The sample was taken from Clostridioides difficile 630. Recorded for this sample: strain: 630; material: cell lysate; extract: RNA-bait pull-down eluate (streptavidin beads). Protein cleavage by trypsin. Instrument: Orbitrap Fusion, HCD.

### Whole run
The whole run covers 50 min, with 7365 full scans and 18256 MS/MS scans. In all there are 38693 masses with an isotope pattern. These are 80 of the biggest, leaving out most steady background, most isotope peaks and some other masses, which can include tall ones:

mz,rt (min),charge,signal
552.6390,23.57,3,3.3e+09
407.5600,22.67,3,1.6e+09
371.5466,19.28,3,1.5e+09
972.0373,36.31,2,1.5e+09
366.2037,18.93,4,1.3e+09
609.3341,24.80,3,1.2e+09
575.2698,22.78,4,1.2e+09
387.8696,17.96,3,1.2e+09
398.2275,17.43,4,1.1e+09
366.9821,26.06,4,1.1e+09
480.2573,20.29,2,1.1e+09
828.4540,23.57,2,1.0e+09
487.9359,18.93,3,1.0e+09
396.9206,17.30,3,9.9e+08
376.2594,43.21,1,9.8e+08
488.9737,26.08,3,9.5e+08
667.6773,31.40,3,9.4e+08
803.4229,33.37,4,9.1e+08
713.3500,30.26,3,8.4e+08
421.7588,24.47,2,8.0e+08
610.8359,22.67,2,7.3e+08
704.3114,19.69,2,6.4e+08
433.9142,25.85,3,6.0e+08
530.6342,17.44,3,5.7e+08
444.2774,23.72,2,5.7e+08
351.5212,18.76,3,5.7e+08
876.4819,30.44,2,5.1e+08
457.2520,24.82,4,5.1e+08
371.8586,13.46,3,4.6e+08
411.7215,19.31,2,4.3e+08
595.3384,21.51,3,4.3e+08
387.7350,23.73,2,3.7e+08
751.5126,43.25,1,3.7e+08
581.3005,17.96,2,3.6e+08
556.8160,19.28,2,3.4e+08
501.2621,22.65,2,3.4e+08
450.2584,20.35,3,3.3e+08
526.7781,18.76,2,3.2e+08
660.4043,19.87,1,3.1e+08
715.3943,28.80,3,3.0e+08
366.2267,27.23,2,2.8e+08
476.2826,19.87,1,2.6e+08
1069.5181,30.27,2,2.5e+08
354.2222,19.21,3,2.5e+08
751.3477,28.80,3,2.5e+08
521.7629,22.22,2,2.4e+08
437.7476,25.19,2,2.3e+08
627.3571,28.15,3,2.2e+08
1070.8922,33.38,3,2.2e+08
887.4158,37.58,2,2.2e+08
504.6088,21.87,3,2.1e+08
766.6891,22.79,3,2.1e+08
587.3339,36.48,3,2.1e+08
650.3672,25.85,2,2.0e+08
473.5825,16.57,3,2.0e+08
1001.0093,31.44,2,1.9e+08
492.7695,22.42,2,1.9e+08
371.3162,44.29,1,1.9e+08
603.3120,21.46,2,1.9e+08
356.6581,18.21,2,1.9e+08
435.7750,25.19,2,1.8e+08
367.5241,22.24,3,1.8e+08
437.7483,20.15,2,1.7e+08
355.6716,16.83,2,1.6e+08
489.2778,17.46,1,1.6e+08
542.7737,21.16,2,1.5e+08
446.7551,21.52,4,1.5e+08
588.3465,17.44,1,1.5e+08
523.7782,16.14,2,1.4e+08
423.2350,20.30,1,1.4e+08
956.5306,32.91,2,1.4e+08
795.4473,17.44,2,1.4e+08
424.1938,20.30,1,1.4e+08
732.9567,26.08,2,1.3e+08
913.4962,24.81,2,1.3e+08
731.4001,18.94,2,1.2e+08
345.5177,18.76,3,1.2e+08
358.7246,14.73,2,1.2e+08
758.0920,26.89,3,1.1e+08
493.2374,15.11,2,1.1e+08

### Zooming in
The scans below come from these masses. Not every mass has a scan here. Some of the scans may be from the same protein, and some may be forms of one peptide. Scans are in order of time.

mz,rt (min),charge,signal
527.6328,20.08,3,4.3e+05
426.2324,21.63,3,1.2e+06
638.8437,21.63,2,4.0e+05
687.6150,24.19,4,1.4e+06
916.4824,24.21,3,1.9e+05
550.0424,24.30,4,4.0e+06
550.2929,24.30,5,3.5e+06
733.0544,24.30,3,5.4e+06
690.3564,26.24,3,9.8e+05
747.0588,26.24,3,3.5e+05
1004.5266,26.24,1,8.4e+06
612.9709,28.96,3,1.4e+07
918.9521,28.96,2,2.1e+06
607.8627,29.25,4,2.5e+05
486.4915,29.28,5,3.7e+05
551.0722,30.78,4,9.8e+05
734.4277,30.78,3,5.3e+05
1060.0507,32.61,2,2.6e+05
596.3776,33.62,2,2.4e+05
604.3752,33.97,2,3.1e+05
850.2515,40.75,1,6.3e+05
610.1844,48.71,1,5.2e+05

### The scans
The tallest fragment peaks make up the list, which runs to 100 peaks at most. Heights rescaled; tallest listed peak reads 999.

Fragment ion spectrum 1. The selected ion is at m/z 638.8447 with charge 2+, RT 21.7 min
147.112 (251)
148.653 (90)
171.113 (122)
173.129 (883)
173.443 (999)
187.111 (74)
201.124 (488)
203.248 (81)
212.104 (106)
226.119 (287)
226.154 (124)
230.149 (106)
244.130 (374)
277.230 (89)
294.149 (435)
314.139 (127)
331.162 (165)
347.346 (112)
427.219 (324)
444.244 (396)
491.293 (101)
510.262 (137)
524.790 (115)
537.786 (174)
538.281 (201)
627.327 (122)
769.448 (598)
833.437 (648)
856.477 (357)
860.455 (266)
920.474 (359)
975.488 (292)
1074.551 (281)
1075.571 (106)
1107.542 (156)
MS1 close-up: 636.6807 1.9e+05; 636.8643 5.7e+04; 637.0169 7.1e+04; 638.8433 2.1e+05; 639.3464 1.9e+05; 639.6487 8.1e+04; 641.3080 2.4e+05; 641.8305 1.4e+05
Peptide candidates: {"LDKSPSEIIM[+15.9949]K": "almost certain, 99%"}
Fragment ions:
mz,ion
147.112,y(1)
201.124,a(2)
230.149,y(2)-CH4SO
294.149,y(2)
331.162,internal DKS
427.219,b(4)-NH3
444.244,b(4)
524.790,y(9)++
769.448,y(7)-CH4SO
833.437,y(7)
856.477,y(8)-CH4SO
920.474,y(8)

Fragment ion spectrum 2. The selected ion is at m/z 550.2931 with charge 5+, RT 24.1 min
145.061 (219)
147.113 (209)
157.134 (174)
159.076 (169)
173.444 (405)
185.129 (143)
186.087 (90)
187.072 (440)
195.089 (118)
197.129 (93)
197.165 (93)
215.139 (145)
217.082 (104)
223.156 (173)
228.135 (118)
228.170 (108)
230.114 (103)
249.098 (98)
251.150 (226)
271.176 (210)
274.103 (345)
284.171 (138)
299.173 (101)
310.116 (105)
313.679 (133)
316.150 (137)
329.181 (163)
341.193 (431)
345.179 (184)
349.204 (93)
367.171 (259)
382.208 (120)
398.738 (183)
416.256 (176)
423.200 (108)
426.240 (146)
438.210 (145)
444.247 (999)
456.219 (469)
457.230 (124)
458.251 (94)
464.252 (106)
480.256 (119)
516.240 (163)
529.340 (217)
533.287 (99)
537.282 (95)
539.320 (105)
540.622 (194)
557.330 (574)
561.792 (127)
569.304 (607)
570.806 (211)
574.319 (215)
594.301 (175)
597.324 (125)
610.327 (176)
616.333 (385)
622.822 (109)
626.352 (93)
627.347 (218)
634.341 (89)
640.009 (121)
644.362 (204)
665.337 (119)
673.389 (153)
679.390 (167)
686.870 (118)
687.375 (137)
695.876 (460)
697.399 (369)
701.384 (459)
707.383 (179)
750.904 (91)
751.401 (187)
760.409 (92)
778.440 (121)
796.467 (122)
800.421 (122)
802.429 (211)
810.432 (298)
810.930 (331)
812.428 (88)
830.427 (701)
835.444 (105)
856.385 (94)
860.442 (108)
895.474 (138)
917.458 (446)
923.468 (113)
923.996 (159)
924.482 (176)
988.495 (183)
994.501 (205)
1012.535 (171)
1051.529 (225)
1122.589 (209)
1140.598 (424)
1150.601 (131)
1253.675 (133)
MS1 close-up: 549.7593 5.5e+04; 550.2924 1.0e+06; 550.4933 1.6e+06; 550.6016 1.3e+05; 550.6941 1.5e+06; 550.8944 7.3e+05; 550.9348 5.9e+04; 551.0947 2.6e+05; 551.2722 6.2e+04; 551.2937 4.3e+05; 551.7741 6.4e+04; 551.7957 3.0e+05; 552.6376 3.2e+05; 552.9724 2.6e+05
Peptide candidates: {"KTDVISGEAGGITQHIGASEVKIN[+0.9840]GHK": "almost certain, 99%"}
Fragment ions:
mz,ion
145.061,internal SG
147.113,y(1)
159.076,internal AS
186.087,internal AGG
187.072,internal GE
195.089,internal GH
197.129,internal IT-H2O
215.139,internal IT
217.082,internal TD
223.156,internal HI-CO
228.135,internal GGI
228.170,internal VK
230.114,internal TQ
251.150,internal HI
274.103,internal SGE
284.171,y(2)
299.173,internal AGGI
310.116,internal N[+0.9840]GH
313.679,b(6)-H2O++
316.150,internal TDV
329.181,internal GGIT
341.193,y(3)
345.179,b(3)
349.204,y(6)++
367.171,internal TQH
398.738,y(7)++
423.200,internal IN[+0.9840]GH
426.240,b(4)-H2O
438.210,y(4)-H2O
444.247,b(4)
456.219,y(4)
464.252,y(13)+++
480.256,internal ITQH
533.287,y(10)-H2O++
539.320,b(5)-H2O
540.622,y(15)+++
557.330,b(5)
569.304,y(5)
570.806,y(11)++
597.324,y(17)+++
616.333,y(18)+++
626.352,b(6)-H2O
627.347,y(12)++
640.009,y(19)+++
644.362,b(6)
673.389,a(7)
686.870,y(13)-H2O++
687.375,y(13)-H2O++ 13C
695.876,y(13)++
697.399,y(6)
701.384,b(7)
750.904,y(14)-H2O++
796.467,y(7)
802.429,a(8)
810.432,y(15)++
810.930,y(15)++ 13C
830.427,b(8)
895.474,y(17)++
923.996,y(18)++
1012.535,y(9)
1122.589,y(11)-H2O
1140.598,y(11)
1253.675,y(12)

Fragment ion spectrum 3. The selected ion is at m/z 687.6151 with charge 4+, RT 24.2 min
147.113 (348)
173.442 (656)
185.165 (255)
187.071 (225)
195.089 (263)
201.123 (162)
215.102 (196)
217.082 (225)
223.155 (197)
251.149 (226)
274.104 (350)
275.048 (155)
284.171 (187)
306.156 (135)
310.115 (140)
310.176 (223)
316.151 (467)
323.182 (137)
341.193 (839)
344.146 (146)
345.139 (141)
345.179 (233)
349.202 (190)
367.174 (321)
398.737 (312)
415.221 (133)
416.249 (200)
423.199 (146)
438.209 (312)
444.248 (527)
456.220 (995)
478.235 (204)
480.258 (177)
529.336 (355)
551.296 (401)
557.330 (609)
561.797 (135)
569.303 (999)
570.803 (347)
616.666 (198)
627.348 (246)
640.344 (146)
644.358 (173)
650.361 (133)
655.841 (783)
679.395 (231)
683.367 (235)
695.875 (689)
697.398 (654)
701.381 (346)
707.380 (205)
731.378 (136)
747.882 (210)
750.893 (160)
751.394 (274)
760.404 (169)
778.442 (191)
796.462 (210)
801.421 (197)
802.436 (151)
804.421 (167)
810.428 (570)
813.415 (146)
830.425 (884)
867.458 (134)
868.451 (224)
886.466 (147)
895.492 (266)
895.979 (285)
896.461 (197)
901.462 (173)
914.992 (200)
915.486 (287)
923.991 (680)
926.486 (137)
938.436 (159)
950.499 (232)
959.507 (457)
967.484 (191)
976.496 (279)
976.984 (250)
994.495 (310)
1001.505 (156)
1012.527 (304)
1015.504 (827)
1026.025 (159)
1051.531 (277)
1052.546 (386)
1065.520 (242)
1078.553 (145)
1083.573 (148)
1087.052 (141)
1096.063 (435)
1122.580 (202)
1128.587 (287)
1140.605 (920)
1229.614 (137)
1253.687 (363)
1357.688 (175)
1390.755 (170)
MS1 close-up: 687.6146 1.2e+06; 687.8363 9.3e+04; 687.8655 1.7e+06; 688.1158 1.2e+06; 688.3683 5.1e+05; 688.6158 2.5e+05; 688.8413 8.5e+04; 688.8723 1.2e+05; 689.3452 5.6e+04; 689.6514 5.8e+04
Same neutral mass as scan 2, at another charge and at about the same time. Shared peaks include scan 2's y(7)++, y(11), y(11)++, y(12), y(12)++, y(13)++, y(15)++ and y(18)++.
Peptide candidates: {"KTDVISGEAGGITQHIGASEVKIN[+0.9840]GHK": "almost certain, 99%"}
Fragment ions:
mz,ion
147.113,y(1)
187.071,internal GE
195.089,internal GH
201.123,internal IS
215.102,internal DV
217.082,internal TD
223.155,internal HI-CO
251.149,internal HI
274.104,internal SGE
284.171,y(2)
310.115,internal N[+0.9840]GH
316.151,internal TDV
323.182,y(3)-H2O
341.193,y(3)
345.139,internal SGEA
345.179,b(3)
349.202,y(6)++
367.174,internal TQH
398.737,y(7)++
415.221,internal DVIS
416.249,a(4)
423.199,internal IN[+0.9840]GH
438.209,y(4)-H2O
444.248,b(4)
456.220,y(4)
480.258,internal ITQH
529.336,a(5)
557.330,b(5)
561.797,y(11)-H2O++
569.303,y(5)
570.803,y(11)++
627.348,y(12)++
644.358,b(6)
695.875,y(13)++
697.398,y(6)
701.381,b(7)
747.882,b(15)++
750.893,y(14)-H2O++
751.394,y(14)-NH3++
796.462,y(7)
801.421,y(15)-H2O++
804.421,b(16)++
810.428,y(15)++
830.425,b(8)
868.451,b(18)++
886.466,y(17)-H2O++
901.462,b(9)
914.992,y(18)-H2O++
915.486,y(18)-NH3++
923.991,y(18)++
950.499,y(19)-H2O++
959.507,y(19)++
967.484,b(20)-H2O++
976.496,b(20)++
1015.504,b(11)
1026.025,b(21)++
1052.546,y(21)++
1083.573,y(10)
1087.052,y(22)-H2O++
1096.063,y(22)++
1122.580,y(11)-H2O
1128.587,b(12)
1140.605,y(11)
1253.687,y(12)
1357.688,b(14)
1390.755,y(13)

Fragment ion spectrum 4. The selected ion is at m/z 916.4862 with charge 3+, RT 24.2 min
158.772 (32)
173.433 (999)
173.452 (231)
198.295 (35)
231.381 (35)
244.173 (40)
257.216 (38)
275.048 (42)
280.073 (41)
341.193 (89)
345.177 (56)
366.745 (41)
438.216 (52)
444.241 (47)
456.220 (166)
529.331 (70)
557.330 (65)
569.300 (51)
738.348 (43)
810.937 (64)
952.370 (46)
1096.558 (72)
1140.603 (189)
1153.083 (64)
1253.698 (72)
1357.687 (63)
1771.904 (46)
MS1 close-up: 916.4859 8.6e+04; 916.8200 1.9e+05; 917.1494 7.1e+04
Same neutral mass as scan 3, at another charge and at about the same time. The peaks in common include that scan's b(4), b(5), b(14), y(3), y(4), y(5), y(11) and y(12).
Peptide candidates: {"KTDVISGEAGGITQHIGASEVKIN[+0.9840]GHK": "highly likely, 90%"}
Fragment ions:
mz,ion
341.193,y(3)
345.177,b(3)
444.241,b(4)
456.220,y(4)
529.331,a(5)
557.330,b(5)
569.300,y(5)
1140.603,y(11)
1253.698,y(12)
1357.687,b(14)

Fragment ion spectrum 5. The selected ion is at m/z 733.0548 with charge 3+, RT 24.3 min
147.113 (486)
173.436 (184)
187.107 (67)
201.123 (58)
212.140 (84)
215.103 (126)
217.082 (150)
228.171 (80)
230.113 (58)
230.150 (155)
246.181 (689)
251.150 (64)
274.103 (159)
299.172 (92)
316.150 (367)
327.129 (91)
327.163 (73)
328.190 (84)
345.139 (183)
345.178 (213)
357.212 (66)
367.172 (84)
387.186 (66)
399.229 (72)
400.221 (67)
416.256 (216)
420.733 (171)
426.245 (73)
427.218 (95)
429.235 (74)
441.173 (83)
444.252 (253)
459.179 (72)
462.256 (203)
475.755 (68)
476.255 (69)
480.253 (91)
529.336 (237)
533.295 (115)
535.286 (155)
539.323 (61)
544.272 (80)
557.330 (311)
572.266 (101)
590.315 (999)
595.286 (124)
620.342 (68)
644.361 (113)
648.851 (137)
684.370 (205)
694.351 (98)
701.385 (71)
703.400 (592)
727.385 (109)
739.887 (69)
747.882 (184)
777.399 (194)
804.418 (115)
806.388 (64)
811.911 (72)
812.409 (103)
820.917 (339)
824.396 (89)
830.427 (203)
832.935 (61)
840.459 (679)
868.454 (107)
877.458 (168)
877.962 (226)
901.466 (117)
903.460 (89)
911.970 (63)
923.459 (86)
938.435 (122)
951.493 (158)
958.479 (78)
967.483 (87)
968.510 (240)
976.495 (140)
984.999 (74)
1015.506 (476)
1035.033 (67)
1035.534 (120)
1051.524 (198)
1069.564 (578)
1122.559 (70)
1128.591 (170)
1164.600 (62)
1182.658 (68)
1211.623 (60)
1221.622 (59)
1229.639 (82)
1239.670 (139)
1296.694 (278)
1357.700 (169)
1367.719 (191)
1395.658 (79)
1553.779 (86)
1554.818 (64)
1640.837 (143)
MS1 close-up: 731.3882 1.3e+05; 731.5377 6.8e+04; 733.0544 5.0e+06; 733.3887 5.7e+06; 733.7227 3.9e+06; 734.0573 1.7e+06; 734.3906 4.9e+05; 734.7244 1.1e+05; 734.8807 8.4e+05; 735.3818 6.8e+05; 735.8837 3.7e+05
Compared with scan 2, this peptide measures about 550.29 Da lighter. The peaks in common include that scan's b(3), b(5), b(6), b(7), b(8) and y(1). Moved by the same mass, divided by the ion's charge: that scan's y(7) to 246.181 (y(2) here), y(9) to 462.256 (y(4) here), y(11) to 590.315 (y(6) here), y(12) to 703.400 (y(7) here), y(13)++ to 420.733 (y(8)++ here).
Peptide candidates: {"KTDVISGEAGGITQHIGASEVK": "almost certain, 99%"}
Fragment ions:
mz,ion
147.113,y(1)
187.107,internal DV-CO
201.123,internal IS
212.140,b(2)-H2O
215.103,internal DV
217.082,internal TD
228.171,y(2)-H2O
230.113,internal TQ
230.150,b(2)
246.181,y(2)
251.150,internal HI
274.103,internal SGE
299.172,internal AGGI
316.150,internal TDV
327.163,b(3)-H2O
345.139,internal SGEA
345.178,b(3)
357.212,y(3)-H2O
367.172,internal TQH
387.186,internal ISGE
400.221,internal GITQ
420.733,y(8)++
427.218,b(4)-NH3
429.235,internal TDVI
462.256,y(4)
475.755,y(9)-H2O++
476.255,y(9)-NH3++
529.336,a(5)
533.295,y(5)
535.286,y(10)++
539.323,b(5)-H2O
557.330,b(5)
590.315,y(6)
620.342,y(12)++
644.361,b(6)
648.851,y(13)++
684.370,y(14)++
701.385,b(7)
703.400,y(7)
727.385,prec-NH3+++
739.887,y(15)-H2O++
747.882,b(15)++
777.399,y(16)++
804.418,b(16)++
811.911,y(17)-H2O++
812.409,b(8)-H2O
820.917,y(17)++
830.427,b(8)
832.935,b(17)++
840.459,y(8)
868.454,b(18)++
877.458,y(18)++
877.962,y(18)++ 13C
901.466,b(9)
903.460,b(19)-NH3++
911.970,b(19)++
951.493,y(9)-NH3
958.479,b(10)
967.483,b(20)-H2O++
968.510,y(9)
976.495,b(20)++
1015.506,b(11)
1035.033,y(21)++
1035.534,y(21)++ 13C
1069.564,y(10)
1128.591,b(12)
1182.658,y(11)
1211.623,b(13)-H2O
1229.639,b(13)
1239.670,y(12)
1296.694,y(13)
1357.700,b(14)
1367.719,y(14)
1553.779,y(16)
1640.837,y(17)

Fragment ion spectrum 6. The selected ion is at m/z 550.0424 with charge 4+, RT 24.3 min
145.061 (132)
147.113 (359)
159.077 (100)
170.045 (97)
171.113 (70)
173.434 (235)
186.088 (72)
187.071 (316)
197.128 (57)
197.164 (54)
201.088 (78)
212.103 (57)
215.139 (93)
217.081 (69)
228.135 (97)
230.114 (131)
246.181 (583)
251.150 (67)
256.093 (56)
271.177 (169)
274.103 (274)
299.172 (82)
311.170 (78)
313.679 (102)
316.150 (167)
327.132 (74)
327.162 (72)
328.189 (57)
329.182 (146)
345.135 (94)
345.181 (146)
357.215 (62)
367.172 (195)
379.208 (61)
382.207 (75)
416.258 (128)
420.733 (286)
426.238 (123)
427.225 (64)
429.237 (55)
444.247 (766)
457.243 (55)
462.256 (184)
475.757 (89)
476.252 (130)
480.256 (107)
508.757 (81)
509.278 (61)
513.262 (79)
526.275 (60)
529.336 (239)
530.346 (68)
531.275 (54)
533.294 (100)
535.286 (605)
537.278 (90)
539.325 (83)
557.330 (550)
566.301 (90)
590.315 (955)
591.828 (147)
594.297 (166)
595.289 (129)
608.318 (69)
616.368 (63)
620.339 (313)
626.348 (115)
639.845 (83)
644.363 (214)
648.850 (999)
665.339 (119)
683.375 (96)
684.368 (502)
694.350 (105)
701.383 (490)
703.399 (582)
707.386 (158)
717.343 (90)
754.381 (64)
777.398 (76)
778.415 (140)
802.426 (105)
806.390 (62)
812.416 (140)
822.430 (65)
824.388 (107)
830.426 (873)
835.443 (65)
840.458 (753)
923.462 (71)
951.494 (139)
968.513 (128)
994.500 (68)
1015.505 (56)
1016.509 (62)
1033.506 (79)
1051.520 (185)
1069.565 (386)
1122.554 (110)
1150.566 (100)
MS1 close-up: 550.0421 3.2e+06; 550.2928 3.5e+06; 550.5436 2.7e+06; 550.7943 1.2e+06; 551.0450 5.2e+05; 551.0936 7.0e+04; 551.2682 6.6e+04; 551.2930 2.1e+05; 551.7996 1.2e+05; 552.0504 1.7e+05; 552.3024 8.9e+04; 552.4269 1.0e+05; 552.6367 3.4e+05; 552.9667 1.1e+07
Same neutral mass as scan 5, in a different charge state and at about the same time. Shared peaks include that scan's y(8)++, y(9), y(10), y(10)++, y(12)++, y(13)++, y(14)++ and y(16)++.
Peptide candidates: {"KTDVISGEAGGITQHIGASEVK": "almost certain, 99%"}
Fragment ions:
mz,ion
145.061,internal SG
147.113,y(1)
159.077,internal AS
171.113,internal GI
186.088,internal AGG
187.071,internal GE
197.128,internal IT-H2O
201.088,internal EA
212.103,internal TQ-H2O
215.139,internal IT
217.081,internal TD
228.135,internal GGI
230.114,internal TQ
246.181,y(2)
251.150,internal HI
256.093,internal SGE-H2O
274.103,internal SGE
299.172,internal AGGI
313.679,b(6)-H2O++
316.150,internal TDV
328.189,internal DVI
329.182,internal GGIT
345.181,b(3)
357.215,y(3)-H2O
367.172,internal TQH
379.208,internal QHI
420.733,y(8)++
426.238,b(4)-H2O
429.237,internal TDVI
444.247,b(4)
462.256,y(4)
475.757,y(9)-H2O++
476.252,y(9)-NH3++
480.256,internal ITQH
526.275,y(10)-H2O++
529.336,a(5)
533.294,y(5)
535.286,y(10)++
539.325,b(5)-H2O
557.330,b(5)
590.315,y(6)
591.828,y(11)++
608.318,b(19)+++
616.368,a(6)
620.339,y(12)++
626.348,b(6)-H2O
639.845,y(13)-H2O++
644.363,b(6)
648.850,y(13)++
683.375,b(7)-H2O
684.368,y(14)++
701.383,b(7)
703.399,y(7)
777.398,y(16)++
802.426,a(8)
812.416,b(8)-H2O
830.426,b(8)
840.458,y(8)
951.494,y(9)-NH3
968.513,y(9)
1015.505,b(11)
1016.509,b(11) 13C
1069.565,y(10)

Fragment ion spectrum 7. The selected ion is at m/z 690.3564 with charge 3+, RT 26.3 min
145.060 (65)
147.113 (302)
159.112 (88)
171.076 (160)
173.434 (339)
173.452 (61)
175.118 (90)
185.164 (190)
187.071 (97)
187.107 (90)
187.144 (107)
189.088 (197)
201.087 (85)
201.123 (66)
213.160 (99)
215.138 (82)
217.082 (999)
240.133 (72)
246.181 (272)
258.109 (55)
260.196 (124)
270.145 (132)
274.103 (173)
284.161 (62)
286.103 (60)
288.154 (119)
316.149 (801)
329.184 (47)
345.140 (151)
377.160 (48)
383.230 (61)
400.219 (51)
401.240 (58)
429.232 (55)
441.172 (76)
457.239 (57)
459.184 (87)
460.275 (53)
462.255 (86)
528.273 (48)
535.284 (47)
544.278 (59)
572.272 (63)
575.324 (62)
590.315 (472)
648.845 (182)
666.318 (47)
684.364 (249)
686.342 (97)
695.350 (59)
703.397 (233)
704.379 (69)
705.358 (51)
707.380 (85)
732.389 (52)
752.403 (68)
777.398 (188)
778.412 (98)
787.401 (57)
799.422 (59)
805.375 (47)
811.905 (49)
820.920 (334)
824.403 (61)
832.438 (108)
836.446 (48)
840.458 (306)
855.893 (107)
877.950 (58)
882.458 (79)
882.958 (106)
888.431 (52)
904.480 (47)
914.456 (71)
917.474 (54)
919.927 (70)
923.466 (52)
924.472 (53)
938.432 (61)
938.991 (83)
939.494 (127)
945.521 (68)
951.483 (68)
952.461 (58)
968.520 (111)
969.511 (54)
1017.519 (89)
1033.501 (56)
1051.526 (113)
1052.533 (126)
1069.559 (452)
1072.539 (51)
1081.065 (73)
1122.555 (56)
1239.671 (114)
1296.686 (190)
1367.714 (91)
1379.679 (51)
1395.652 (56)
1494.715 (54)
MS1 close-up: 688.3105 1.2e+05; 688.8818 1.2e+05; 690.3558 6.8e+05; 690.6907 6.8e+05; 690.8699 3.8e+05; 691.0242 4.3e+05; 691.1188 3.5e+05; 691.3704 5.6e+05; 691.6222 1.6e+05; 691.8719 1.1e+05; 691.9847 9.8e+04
Compared with scan 6, the neutral mass is about 128.09 Da lighter. The peaks in common include that scan's y(7), y(8), y(9), y(10), y(10)++, y(13)++, y(14)++ and y(16)++. Shifted by that mass: scan 6's b(3) to 217.082 (b(2) here), b(4) to 316.149 (b(3) here), b(5) to 429.232 (b(4) here).
Peptide candidates: {"TDVISGEAGGITQHIGASEVK": "almost certain, 99%"}
Fragment ions:
mz,ion
145.060,internal SG
147.113,y(1)
185.164,internal VI-CO
187.071,internal GE
187.144,internal IT-CO
189.088,a(2)
201.087,internal EA
201.123,internal IS
213.160,internal VI
215.138,internal IT
217.082,b(2)
246.181,y(2)
258.109,internal GEA
274.103,internal SGE
288.154,a(3)
316.149,b(3)
329.184,internal GGIT
345.140,internal SGEA
400.219,internal GITQ
401.240,a(4)
429.232,b(4)
462.255,y(4)
535.284,y(10)++
590.315,y(6)
648.845,y(13)++
684.364,y(14)++
703.397,y(7)
777.398,y(16)++
811.905,y(17)-H2O++
820.920,y(17)++
840.458,y(8)
951.483,y(9)-NH3
968.520,y(9)
1052.533,y(10)-NH3
1069.559,y(10)
1239.671,y(12)
1296.686,y(13)
1367.714,y(14)

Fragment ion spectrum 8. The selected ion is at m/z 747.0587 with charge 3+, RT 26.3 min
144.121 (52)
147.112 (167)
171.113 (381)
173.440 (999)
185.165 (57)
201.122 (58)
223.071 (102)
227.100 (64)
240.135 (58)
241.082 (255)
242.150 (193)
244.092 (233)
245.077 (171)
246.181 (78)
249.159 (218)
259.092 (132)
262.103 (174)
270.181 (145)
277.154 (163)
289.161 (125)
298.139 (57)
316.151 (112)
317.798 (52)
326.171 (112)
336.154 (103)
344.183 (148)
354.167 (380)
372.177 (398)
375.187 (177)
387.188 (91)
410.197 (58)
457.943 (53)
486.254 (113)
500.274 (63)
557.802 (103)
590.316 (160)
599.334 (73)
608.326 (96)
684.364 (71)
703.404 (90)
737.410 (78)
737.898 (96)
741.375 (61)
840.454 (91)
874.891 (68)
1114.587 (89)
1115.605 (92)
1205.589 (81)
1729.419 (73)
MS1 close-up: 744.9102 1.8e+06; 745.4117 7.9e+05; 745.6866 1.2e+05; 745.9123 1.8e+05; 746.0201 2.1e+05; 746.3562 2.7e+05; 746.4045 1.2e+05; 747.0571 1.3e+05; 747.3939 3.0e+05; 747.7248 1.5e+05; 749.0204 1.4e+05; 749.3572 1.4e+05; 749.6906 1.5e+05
Peptide candidates: {"[+42.0106]-KTDVISGEAGGITQHIGASEVK": "about even, 40%"}
Fragment ions:
mz,ion
147.112,y(1)
171.113,b(1)
246.181,y(2)
387.188,b(3)
486.254,b(4)
590.316,y(6)
599.334,b(5)
684.364,y(14)++
703.404,y(7)
741.375,prec-NH3+++
840.454,y(8)

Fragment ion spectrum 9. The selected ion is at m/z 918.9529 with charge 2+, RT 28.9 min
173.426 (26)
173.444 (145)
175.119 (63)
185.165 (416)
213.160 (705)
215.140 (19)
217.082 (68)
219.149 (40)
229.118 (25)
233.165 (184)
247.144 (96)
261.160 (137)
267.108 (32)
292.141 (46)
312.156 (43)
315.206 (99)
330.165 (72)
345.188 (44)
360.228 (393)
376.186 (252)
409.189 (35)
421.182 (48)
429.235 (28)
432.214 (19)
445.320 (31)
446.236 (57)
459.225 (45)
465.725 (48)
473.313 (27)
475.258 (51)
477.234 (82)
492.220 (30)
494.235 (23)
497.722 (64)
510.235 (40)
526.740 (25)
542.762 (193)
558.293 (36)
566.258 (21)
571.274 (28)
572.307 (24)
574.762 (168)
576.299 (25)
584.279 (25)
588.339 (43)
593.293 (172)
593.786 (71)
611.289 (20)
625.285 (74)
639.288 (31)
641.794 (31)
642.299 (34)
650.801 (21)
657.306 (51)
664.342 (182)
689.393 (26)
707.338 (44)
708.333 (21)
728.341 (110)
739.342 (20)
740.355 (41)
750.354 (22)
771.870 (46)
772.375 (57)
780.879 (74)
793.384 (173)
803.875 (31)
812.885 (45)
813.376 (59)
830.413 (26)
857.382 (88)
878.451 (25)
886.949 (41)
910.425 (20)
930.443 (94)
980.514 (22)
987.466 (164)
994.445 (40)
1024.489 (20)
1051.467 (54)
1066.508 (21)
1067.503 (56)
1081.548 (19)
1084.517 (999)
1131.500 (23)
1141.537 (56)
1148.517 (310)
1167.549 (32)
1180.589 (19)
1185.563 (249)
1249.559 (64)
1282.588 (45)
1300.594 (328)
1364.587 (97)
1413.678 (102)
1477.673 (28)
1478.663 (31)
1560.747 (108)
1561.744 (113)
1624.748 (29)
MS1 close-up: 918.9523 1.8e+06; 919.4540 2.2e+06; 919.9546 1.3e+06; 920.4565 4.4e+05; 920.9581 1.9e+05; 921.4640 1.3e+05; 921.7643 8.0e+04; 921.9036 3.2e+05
Peptide candidates: {"IVFLDTPGHEAFTSM[+15.9949]R": "almost certain, 99%"}
Fragment ions:
mz,ion
175.119,y(1)
185.165,a(2)
213.160,b(2)
292.141,internal PGH
312.156,internal LDT-H2O
330.165,internal LDT
345.188,y(3)-CH4SO
360.228,b(3)
376.186,internal FLD
409.189,y(3)
421.182,internal PGHE
445.320,a(4)
446.236,y(4)-CH4SO
465.725,y(8)-CH4SO++
473.313,b(4)
475.258,internal VFLD
477.234,internal FLDT
492.220,y(4)-H2O
497.722,y(8)++
510.235,y(4)
542.762,y(10)-CH4SO++
574.762,y(10)++
588.339,b(5)
625.285,y(11)++
639.288,y(5)-H2O
657.306,y(5)
664.342,b(12)++
689.393,b(6)
707.338,y(13)-CH4SO++
728.341,y(6)
739.342,y(13)++
780.879,y(14)-CH4SO++
793.384,y(7)-CH4SO
803.875,y(14)-H2O++
812.885,y(14)++
857.382,y(7)
886.949,prec-CH4SO++
930.443,y(8)-CH4SO
980.514,b(9)
987.466,y(9)-CH4SO
994.445,y(8)
1051.467,y(9)
1084.517,y(10)-CH4SO
1131.500,y(10)-NH3
1148.517,y(10)
1180.589,b(11)
1185.563,y(11)-CH4SO
1249.559,y(11)
1300.594,y(12)-CH4SO
1364.587,y(12)
1413.678,y(13)-CH4SO
1477.673,y(13)
1560.747,y(14)-CH4SO
1561.744,y(14)-CH4SO 13C
1624.748,y(14)

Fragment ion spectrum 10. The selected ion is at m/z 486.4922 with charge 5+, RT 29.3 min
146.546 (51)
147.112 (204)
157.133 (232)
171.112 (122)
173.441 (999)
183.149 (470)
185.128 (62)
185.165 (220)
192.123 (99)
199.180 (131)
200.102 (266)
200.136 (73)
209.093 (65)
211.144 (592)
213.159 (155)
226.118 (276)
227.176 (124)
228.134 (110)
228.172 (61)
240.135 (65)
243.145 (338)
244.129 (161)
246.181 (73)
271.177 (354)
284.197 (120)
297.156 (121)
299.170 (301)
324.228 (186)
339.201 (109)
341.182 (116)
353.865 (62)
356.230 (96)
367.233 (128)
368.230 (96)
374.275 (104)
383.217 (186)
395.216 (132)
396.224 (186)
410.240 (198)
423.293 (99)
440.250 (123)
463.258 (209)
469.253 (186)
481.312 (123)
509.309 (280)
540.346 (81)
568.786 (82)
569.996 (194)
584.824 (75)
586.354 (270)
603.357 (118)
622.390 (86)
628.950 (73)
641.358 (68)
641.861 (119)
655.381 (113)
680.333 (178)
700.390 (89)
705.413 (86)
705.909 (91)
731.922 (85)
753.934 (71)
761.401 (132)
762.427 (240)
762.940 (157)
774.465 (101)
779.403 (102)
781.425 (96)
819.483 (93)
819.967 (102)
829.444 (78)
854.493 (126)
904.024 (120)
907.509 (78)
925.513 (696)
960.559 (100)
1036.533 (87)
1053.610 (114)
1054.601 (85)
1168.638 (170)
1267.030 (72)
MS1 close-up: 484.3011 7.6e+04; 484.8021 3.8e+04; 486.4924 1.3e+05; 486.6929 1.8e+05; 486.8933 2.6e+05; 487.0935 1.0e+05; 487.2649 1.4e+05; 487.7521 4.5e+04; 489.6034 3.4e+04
Peptide candidates: {"AAGVPLIVAINKIDKPGANPDKVK": "almost certain, 99%"}
Fragment ions:
mz,ion
147.112,y(1)
200.102,b(3)
226.118,internal PGA
228.134,internal AGV
228.172,y(2)-H2O
246.181,y(2)
271.177,a(4)
284.197,internal IVA
299.170,b(4)
324.228,internal PLI
341.182,internal DKP
356.230,internal INK
367.233,internal GVPL
368.230,a(5)
374.275,y(3)
396.224,b(5)
423.293,internal VPLI
440.250,internal PDKV
463.258,y(9)++
481.312,a(6)
509.309,b(6)
569.996,y(16)+++
584.824,y(11)++
586.354,y(5)
622.390,b(7)
641.358,y(12)++
700.390,y(6)
705.413,y(13)++
705.909,y(13)++ 13C
762.427,y(14)++
854.493,y(16)++
904.024,y(17)++
907.509,y(9)-H2O
925.513,y(9)
960.559,y(18)++
1053.610,y(10)
1168.638,y(11)

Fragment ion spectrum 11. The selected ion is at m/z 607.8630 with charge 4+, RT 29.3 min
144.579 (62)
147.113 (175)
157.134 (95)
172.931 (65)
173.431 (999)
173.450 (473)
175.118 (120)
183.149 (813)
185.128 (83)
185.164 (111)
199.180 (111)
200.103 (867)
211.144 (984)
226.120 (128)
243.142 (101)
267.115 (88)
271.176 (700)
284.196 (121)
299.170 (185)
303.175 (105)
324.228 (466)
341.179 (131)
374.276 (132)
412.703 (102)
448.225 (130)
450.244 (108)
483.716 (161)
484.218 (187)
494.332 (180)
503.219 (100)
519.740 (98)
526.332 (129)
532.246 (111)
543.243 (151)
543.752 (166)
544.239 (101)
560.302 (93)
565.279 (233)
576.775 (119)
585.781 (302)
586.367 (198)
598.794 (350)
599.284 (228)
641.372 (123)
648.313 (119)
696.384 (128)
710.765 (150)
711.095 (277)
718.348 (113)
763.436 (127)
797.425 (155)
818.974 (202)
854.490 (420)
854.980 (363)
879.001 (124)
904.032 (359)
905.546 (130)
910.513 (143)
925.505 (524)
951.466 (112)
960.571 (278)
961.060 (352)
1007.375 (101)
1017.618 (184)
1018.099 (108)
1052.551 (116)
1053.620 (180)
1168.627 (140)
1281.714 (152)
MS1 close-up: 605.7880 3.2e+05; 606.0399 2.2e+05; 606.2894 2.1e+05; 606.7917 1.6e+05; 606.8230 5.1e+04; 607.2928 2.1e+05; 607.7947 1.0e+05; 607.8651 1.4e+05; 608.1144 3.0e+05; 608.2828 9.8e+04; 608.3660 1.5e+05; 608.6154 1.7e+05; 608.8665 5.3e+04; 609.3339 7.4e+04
Same neutral mass as scan 10, in a different charge state and at about the same time. Shared peaks include scan 10's y(5), y(9), y(10), y(11), y(12)++, y(16)++, y(17)++ and y(18)++.
Peptide candidates: {"AAGVPLIVAINKIDKPGANPDKVK": "almost certain, 99%"}
Fragment ions:
mz,ion
147.113,y(1)
200.103,b(3)
226.120,internal PGA
271.176,a(4)
284.196,internal IVA
299.170,b(4)
324.228,internal PLI
341.179,internal DKP
374.276,y(3)
494.332,internal PLIVA
586.367,y(5)
641.372,y(12)++
710.765,y(20)+++
711.095,y(20)+++ 13C
818.974,y(15)++
854.490,y(16)++
904.032,y(17)++
925.505,y(9)
960.571,y(18)++
1053.620,y(10)
1168.627,y(11)
1281.714,y(12)

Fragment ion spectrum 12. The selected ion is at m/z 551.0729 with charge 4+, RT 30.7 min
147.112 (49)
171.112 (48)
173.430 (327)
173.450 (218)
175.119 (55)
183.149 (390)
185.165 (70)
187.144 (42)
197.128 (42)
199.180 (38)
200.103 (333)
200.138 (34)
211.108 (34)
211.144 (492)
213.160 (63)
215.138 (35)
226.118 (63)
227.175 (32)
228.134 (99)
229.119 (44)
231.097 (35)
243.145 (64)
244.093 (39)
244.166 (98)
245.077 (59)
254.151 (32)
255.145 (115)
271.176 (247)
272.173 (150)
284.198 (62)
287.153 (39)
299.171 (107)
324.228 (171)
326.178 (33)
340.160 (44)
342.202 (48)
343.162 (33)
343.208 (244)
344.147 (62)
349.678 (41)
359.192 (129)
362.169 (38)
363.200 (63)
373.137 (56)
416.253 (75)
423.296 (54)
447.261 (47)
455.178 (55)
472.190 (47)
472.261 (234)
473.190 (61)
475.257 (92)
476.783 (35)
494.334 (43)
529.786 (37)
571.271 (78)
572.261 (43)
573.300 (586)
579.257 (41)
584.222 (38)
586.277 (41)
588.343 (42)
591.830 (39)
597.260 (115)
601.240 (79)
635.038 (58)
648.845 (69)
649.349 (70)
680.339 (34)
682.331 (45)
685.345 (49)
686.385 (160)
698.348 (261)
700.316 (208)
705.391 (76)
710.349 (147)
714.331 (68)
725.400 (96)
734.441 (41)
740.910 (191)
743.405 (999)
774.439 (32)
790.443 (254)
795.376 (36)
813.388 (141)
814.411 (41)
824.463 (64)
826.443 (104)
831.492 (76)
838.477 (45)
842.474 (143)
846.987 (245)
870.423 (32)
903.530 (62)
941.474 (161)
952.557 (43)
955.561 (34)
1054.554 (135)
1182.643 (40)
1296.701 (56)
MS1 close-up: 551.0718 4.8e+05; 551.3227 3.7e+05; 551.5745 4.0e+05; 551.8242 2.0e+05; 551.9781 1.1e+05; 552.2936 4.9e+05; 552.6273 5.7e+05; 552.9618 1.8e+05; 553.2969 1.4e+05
Compared with scan 11, this peptide measures about 227.16 Da lighter. Recurring here: scan 11's b(3), b(4) and y(1). Moved by the same mass, divided by the ion's charge: scan 11's y(9) to 698.348 (y(7) here), y(10) to 826.443 (y(8) here), y(11) to 941.474 (y(9) here), y(12) to 1054.554 (y(10) here), y(15)++ to 705.391 (y(13)++ here).
Peptide candidates: {"AAGVPLIVAINKIDKPGANPDK": "almost certain, 99%"}
Fragment ions:
mz,ion
147.112,y(1)
200.103,b(3)
226.118,internal PGA
228.134,internal AGV
254.151,internal GVP
271.176,a(4)
284.198,internal IVA
299.171,b(4)
324.228,internal PLI
340.160,internal PGAN
349.678,y(7)++
359.192,y(3)
423.296,internal VPLI
494.334,internal PLIVA
591.830,y(11)++
635.038,y(18)+++
648.845,y(12)++
649.349,y(12)++ 13C
680.339,y(7)-H2O
698.348,y(7)
705.391,y(13)++
740.910,y(14)++
790.443,y(15)++
826.443,y(8)
838.477,y(16)-NH3++
846.987,y(16)++
903.530,y(17)++
941.474,y(9)
1054.554,y(10)
1182.643,y(11)
1296.701,y(12)

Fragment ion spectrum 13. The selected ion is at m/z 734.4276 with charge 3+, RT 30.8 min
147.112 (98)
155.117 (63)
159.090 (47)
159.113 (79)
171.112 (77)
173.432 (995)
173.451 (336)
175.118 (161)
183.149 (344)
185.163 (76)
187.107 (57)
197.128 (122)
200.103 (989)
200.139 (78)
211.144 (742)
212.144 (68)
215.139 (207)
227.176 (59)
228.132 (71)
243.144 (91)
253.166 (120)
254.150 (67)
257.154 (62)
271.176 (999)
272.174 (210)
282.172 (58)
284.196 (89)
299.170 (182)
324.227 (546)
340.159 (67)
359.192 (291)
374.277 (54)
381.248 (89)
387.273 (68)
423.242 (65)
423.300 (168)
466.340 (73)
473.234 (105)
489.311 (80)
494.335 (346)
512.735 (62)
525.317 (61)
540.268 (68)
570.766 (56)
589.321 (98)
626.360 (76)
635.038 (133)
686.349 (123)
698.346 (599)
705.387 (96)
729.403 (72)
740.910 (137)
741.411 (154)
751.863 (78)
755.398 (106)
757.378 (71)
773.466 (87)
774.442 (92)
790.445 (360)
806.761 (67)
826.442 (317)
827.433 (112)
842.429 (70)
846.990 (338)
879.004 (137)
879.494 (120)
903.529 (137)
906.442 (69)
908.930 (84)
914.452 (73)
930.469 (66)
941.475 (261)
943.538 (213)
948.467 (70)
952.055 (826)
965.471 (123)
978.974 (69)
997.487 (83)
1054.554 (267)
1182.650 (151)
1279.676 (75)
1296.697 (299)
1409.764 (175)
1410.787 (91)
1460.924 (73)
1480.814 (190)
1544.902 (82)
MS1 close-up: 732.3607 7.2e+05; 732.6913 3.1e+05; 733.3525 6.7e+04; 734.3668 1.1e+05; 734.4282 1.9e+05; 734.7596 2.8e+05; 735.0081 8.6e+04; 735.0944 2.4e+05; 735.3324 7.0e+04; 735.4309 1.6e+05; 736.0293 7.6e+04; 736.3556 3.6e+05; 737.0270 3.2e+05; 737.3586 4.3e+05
The same neutral mass as scan 12, at another charge and at about the same time. Shared peaks include that scan's y(10), y(11), y(12), y(13)++, y(14)++, y(15)++, y(16)++ and y(17)++.
Peptide candidates: {"AAGVPLIVAINKIDKPGANPDK": "almost certain, 99%"}
Fragment ions:
mz,ion
147.112,y(1)
200.103,b(3)
228.132,internal AGV
254.150,internal GVP
271.176,a(4)
284.196,internal IVA
299.170,b(4)
324.227,internal PLI
340.159,internal PGAN
359.192,y(3)
423.300,internal VPLI
473.234,y(4)
494.335,internal PLIVA
698.346,y(7)
705.387,y(13)++
740.910,y(14)++
741.411,y(14)++ 13C
790.445,y(15)++
826.442,y(8)
846.990,y(16)++
903.529,y(17)++
941.475,y(9)
943.538,y(18)-NH3++
952.055,y(18)++
1054.554,y(10)
1182.650,y(11)
1279.676,y(12)-NH3
1296.697,y(12)
1409.764,y(13)
1480.814,y(14)

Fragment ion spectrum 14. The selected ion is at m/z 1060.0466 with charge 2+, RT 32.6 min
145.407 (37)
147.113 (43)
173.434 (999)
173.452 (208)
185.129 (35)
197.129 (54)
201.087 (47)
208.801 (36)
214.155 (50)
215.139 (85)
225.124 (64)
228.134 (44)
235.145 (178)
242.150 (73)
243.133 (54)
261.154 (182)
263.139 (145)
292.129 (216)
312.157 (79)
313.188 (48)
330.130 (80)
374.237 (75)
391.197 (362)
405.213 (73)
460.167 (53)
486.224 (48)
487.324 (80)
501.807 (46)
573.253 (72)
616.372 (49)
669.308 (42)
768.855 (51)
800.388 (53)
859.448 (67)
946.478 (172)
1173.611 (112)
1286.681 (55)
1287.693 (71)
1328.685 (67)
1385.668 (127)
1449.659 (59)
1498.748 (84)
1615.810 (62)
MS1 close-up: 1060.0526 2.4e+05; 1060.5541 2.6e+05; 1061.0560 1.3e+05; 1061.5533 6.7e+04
Peptide candidates: {"VYQIAEELNISNEELINK": "almost certain, 99%"}
Fragment ions:
mz,ion
147.113,y(1)
235.145,a(2)
261.154,y(2)
263.139,b(2)
313.188,internal QIA
330.130,internal AEE
374.237,y(3)
391.197,b(3)
405.213,internal YQI
460.167,internal SNEE
487.324,y(4)
616.372,y(5)
859.448,y(7)
946.478,b(8)
1173.611,b(10)
1286.681,y(11)
1287.693,y(11) 13C
1615.810,y(14)

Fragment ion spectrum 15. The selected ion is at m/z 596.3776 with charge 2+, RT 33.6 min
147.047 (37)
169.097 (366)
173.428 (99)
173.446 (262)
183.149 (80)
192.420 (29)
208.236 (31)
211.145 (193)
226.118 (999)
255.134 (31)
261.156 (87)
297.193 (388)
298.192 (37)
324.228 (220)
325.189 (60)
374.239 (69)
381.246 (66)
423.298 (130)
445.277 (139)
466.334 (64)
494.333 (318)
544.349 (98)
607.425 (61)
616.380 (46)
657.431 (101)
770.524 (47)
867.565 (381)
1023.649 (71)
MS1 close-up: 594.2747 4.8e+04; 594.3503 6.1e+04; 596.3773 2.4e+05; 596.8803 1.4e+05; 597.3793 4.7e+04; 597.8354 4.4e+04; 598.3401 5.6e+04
Peptide candidates: {"[+26.0157]-AAGVPLIVAINK": "highly likely, 85%"}
Fragment ions:
mz,ion
169.097,b(2)
183.149,internal PL-CO
211.145,internal PL
226.118,b(3)
261.156,y(2)
297.193,a(4)
324.228,internal PLI
325.189,b(4)
374.239,y(3)
423.298,internal VPLI
445.277,y(4)
494.333,internal PLIVA
544.349,y(5)
657.431,y(6)
770.524,y(7)
867.565,y(8)
1023.649,y(10)

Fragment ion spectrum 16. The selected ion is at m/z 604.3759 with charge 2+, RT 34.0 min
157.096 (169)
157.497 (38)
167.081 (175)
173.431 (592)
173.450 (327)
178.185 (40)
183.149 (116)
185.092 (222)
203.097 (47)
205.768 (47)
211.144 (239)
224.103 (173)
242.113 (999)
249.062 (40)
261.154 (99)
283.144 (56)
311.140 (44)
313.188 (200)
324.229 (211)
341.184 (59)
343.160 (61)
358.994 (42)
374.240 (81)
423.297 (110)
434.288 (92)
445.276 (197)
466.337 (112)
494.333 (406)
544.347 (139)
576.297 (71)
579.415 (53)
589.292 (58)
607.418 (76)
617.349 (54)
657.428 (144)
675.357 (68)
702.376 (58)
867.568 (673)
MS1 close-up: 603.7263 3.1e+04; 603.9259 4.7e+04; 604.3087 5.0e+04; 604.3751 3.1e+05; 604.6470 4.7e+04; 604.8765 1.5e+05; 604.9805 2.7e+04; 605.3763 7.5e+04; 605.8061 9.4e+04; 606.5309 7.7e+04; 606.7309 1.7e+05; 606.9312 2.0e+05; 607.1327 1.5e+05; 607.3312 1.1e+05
Relative to scan 15, this peptide measures about 16.00 Da heavier. The peaks in common include scan 15's y(2), y(3), y(4), y(5), y(6) and y(8). Moved by the same mass: scan 15's b(2) to 185.092, b(3) to 242.113, b(4) to 341.184.
Peptide candidates: {"[+42.0106]-AAGVPLIVAINK": "highly likely, 85%"}
Fragment ions:
mz,ion
157.096,a(2)
167.081,b(2)-H2O
183.149,internal PL-CO
185.092,b(2)
211.144,internal PL
224.103,b(3)-H2O
242.113,b(3)
261.154,y(2)
313.188,a(4)
324.229,internal PLI
341.184,b(4)
374.240,y(3)
423.297,internal VPLI
434.288,y(8)++
445.276,y(4)
494.333,internal PLIVA
544.347,y(5)
607.418,internal PLIVAI
657.428,y(6)
867.568,y(8)

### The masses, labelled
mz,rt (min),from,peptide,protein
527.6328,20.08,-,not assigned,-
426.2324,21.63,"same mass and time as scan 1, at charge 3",LDKSPSEIIM[+15.9949]K,infB
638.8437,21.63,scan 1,LDKSPSEIIM[+15.9949]K,infB
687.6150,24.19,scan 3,KTDVISGEAGGITQHIGASEVKIN[+0.9840]GHK,infB
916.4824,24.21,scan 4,KTDVISGEAGGITQHIGASEVKIN[+0.9840]GHK,infB
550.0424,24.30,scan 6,KTDVISGEAGGITQHIGASEVK,infB
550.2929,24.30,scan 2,KTDVISGEAGGITQHIGASEVKIN[+0.9840]GHK,infB
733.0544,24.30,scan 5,KTDVISGEAGGITQHIGASEVK,infB
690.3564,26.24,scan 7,TDVISGEAGGITQHIGASEVK,infB
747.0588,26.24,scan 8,[+42.0106]-KTDVISGEAGGITQHIGASEVK (only a guess),"infB, if the peptide is right"
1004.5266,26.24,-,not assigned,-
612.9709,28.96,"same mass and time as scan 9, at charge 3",IVFLDTPGHEAFTSM[+15.9949]R,infB
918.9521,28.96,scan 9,IVFLDTPGHEAFTSM[+15.9949]R,infB
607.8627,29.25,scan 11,AAGVPLIVAINKIDKPGANPDKVK,infB
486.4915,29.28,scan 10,AAGVPLIVAINKIDKPGANPDKVK,infB
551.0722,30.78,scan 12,AAGVPLIVAINKIDKPGANPDK,infB
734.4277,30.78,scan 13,AAGVPLIVAINKIDKPGANPDK,infB
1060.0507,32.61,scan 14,VYQIAEELNISNEELINK,infB
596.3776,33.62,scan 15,[+26.0157]-AAGVPLIVAINK,infB
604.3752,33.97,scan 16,[+42.0106]-AAGVPLIVAINK,infB
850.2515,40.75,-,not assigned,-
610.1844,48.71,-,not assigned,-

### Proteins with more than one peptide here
- Scans 1, 2, 3, 4, 5, 6, 7, 9, 10, 11, 12, 13, 14, 15 and 16: 9 peptides of Translation initiation factor IF-2 (infB, Q18BH4). These scans cover residues 6-23, 77-87, 170-212 and 245-268 of its 646 residues. Scan 8 may belong here too.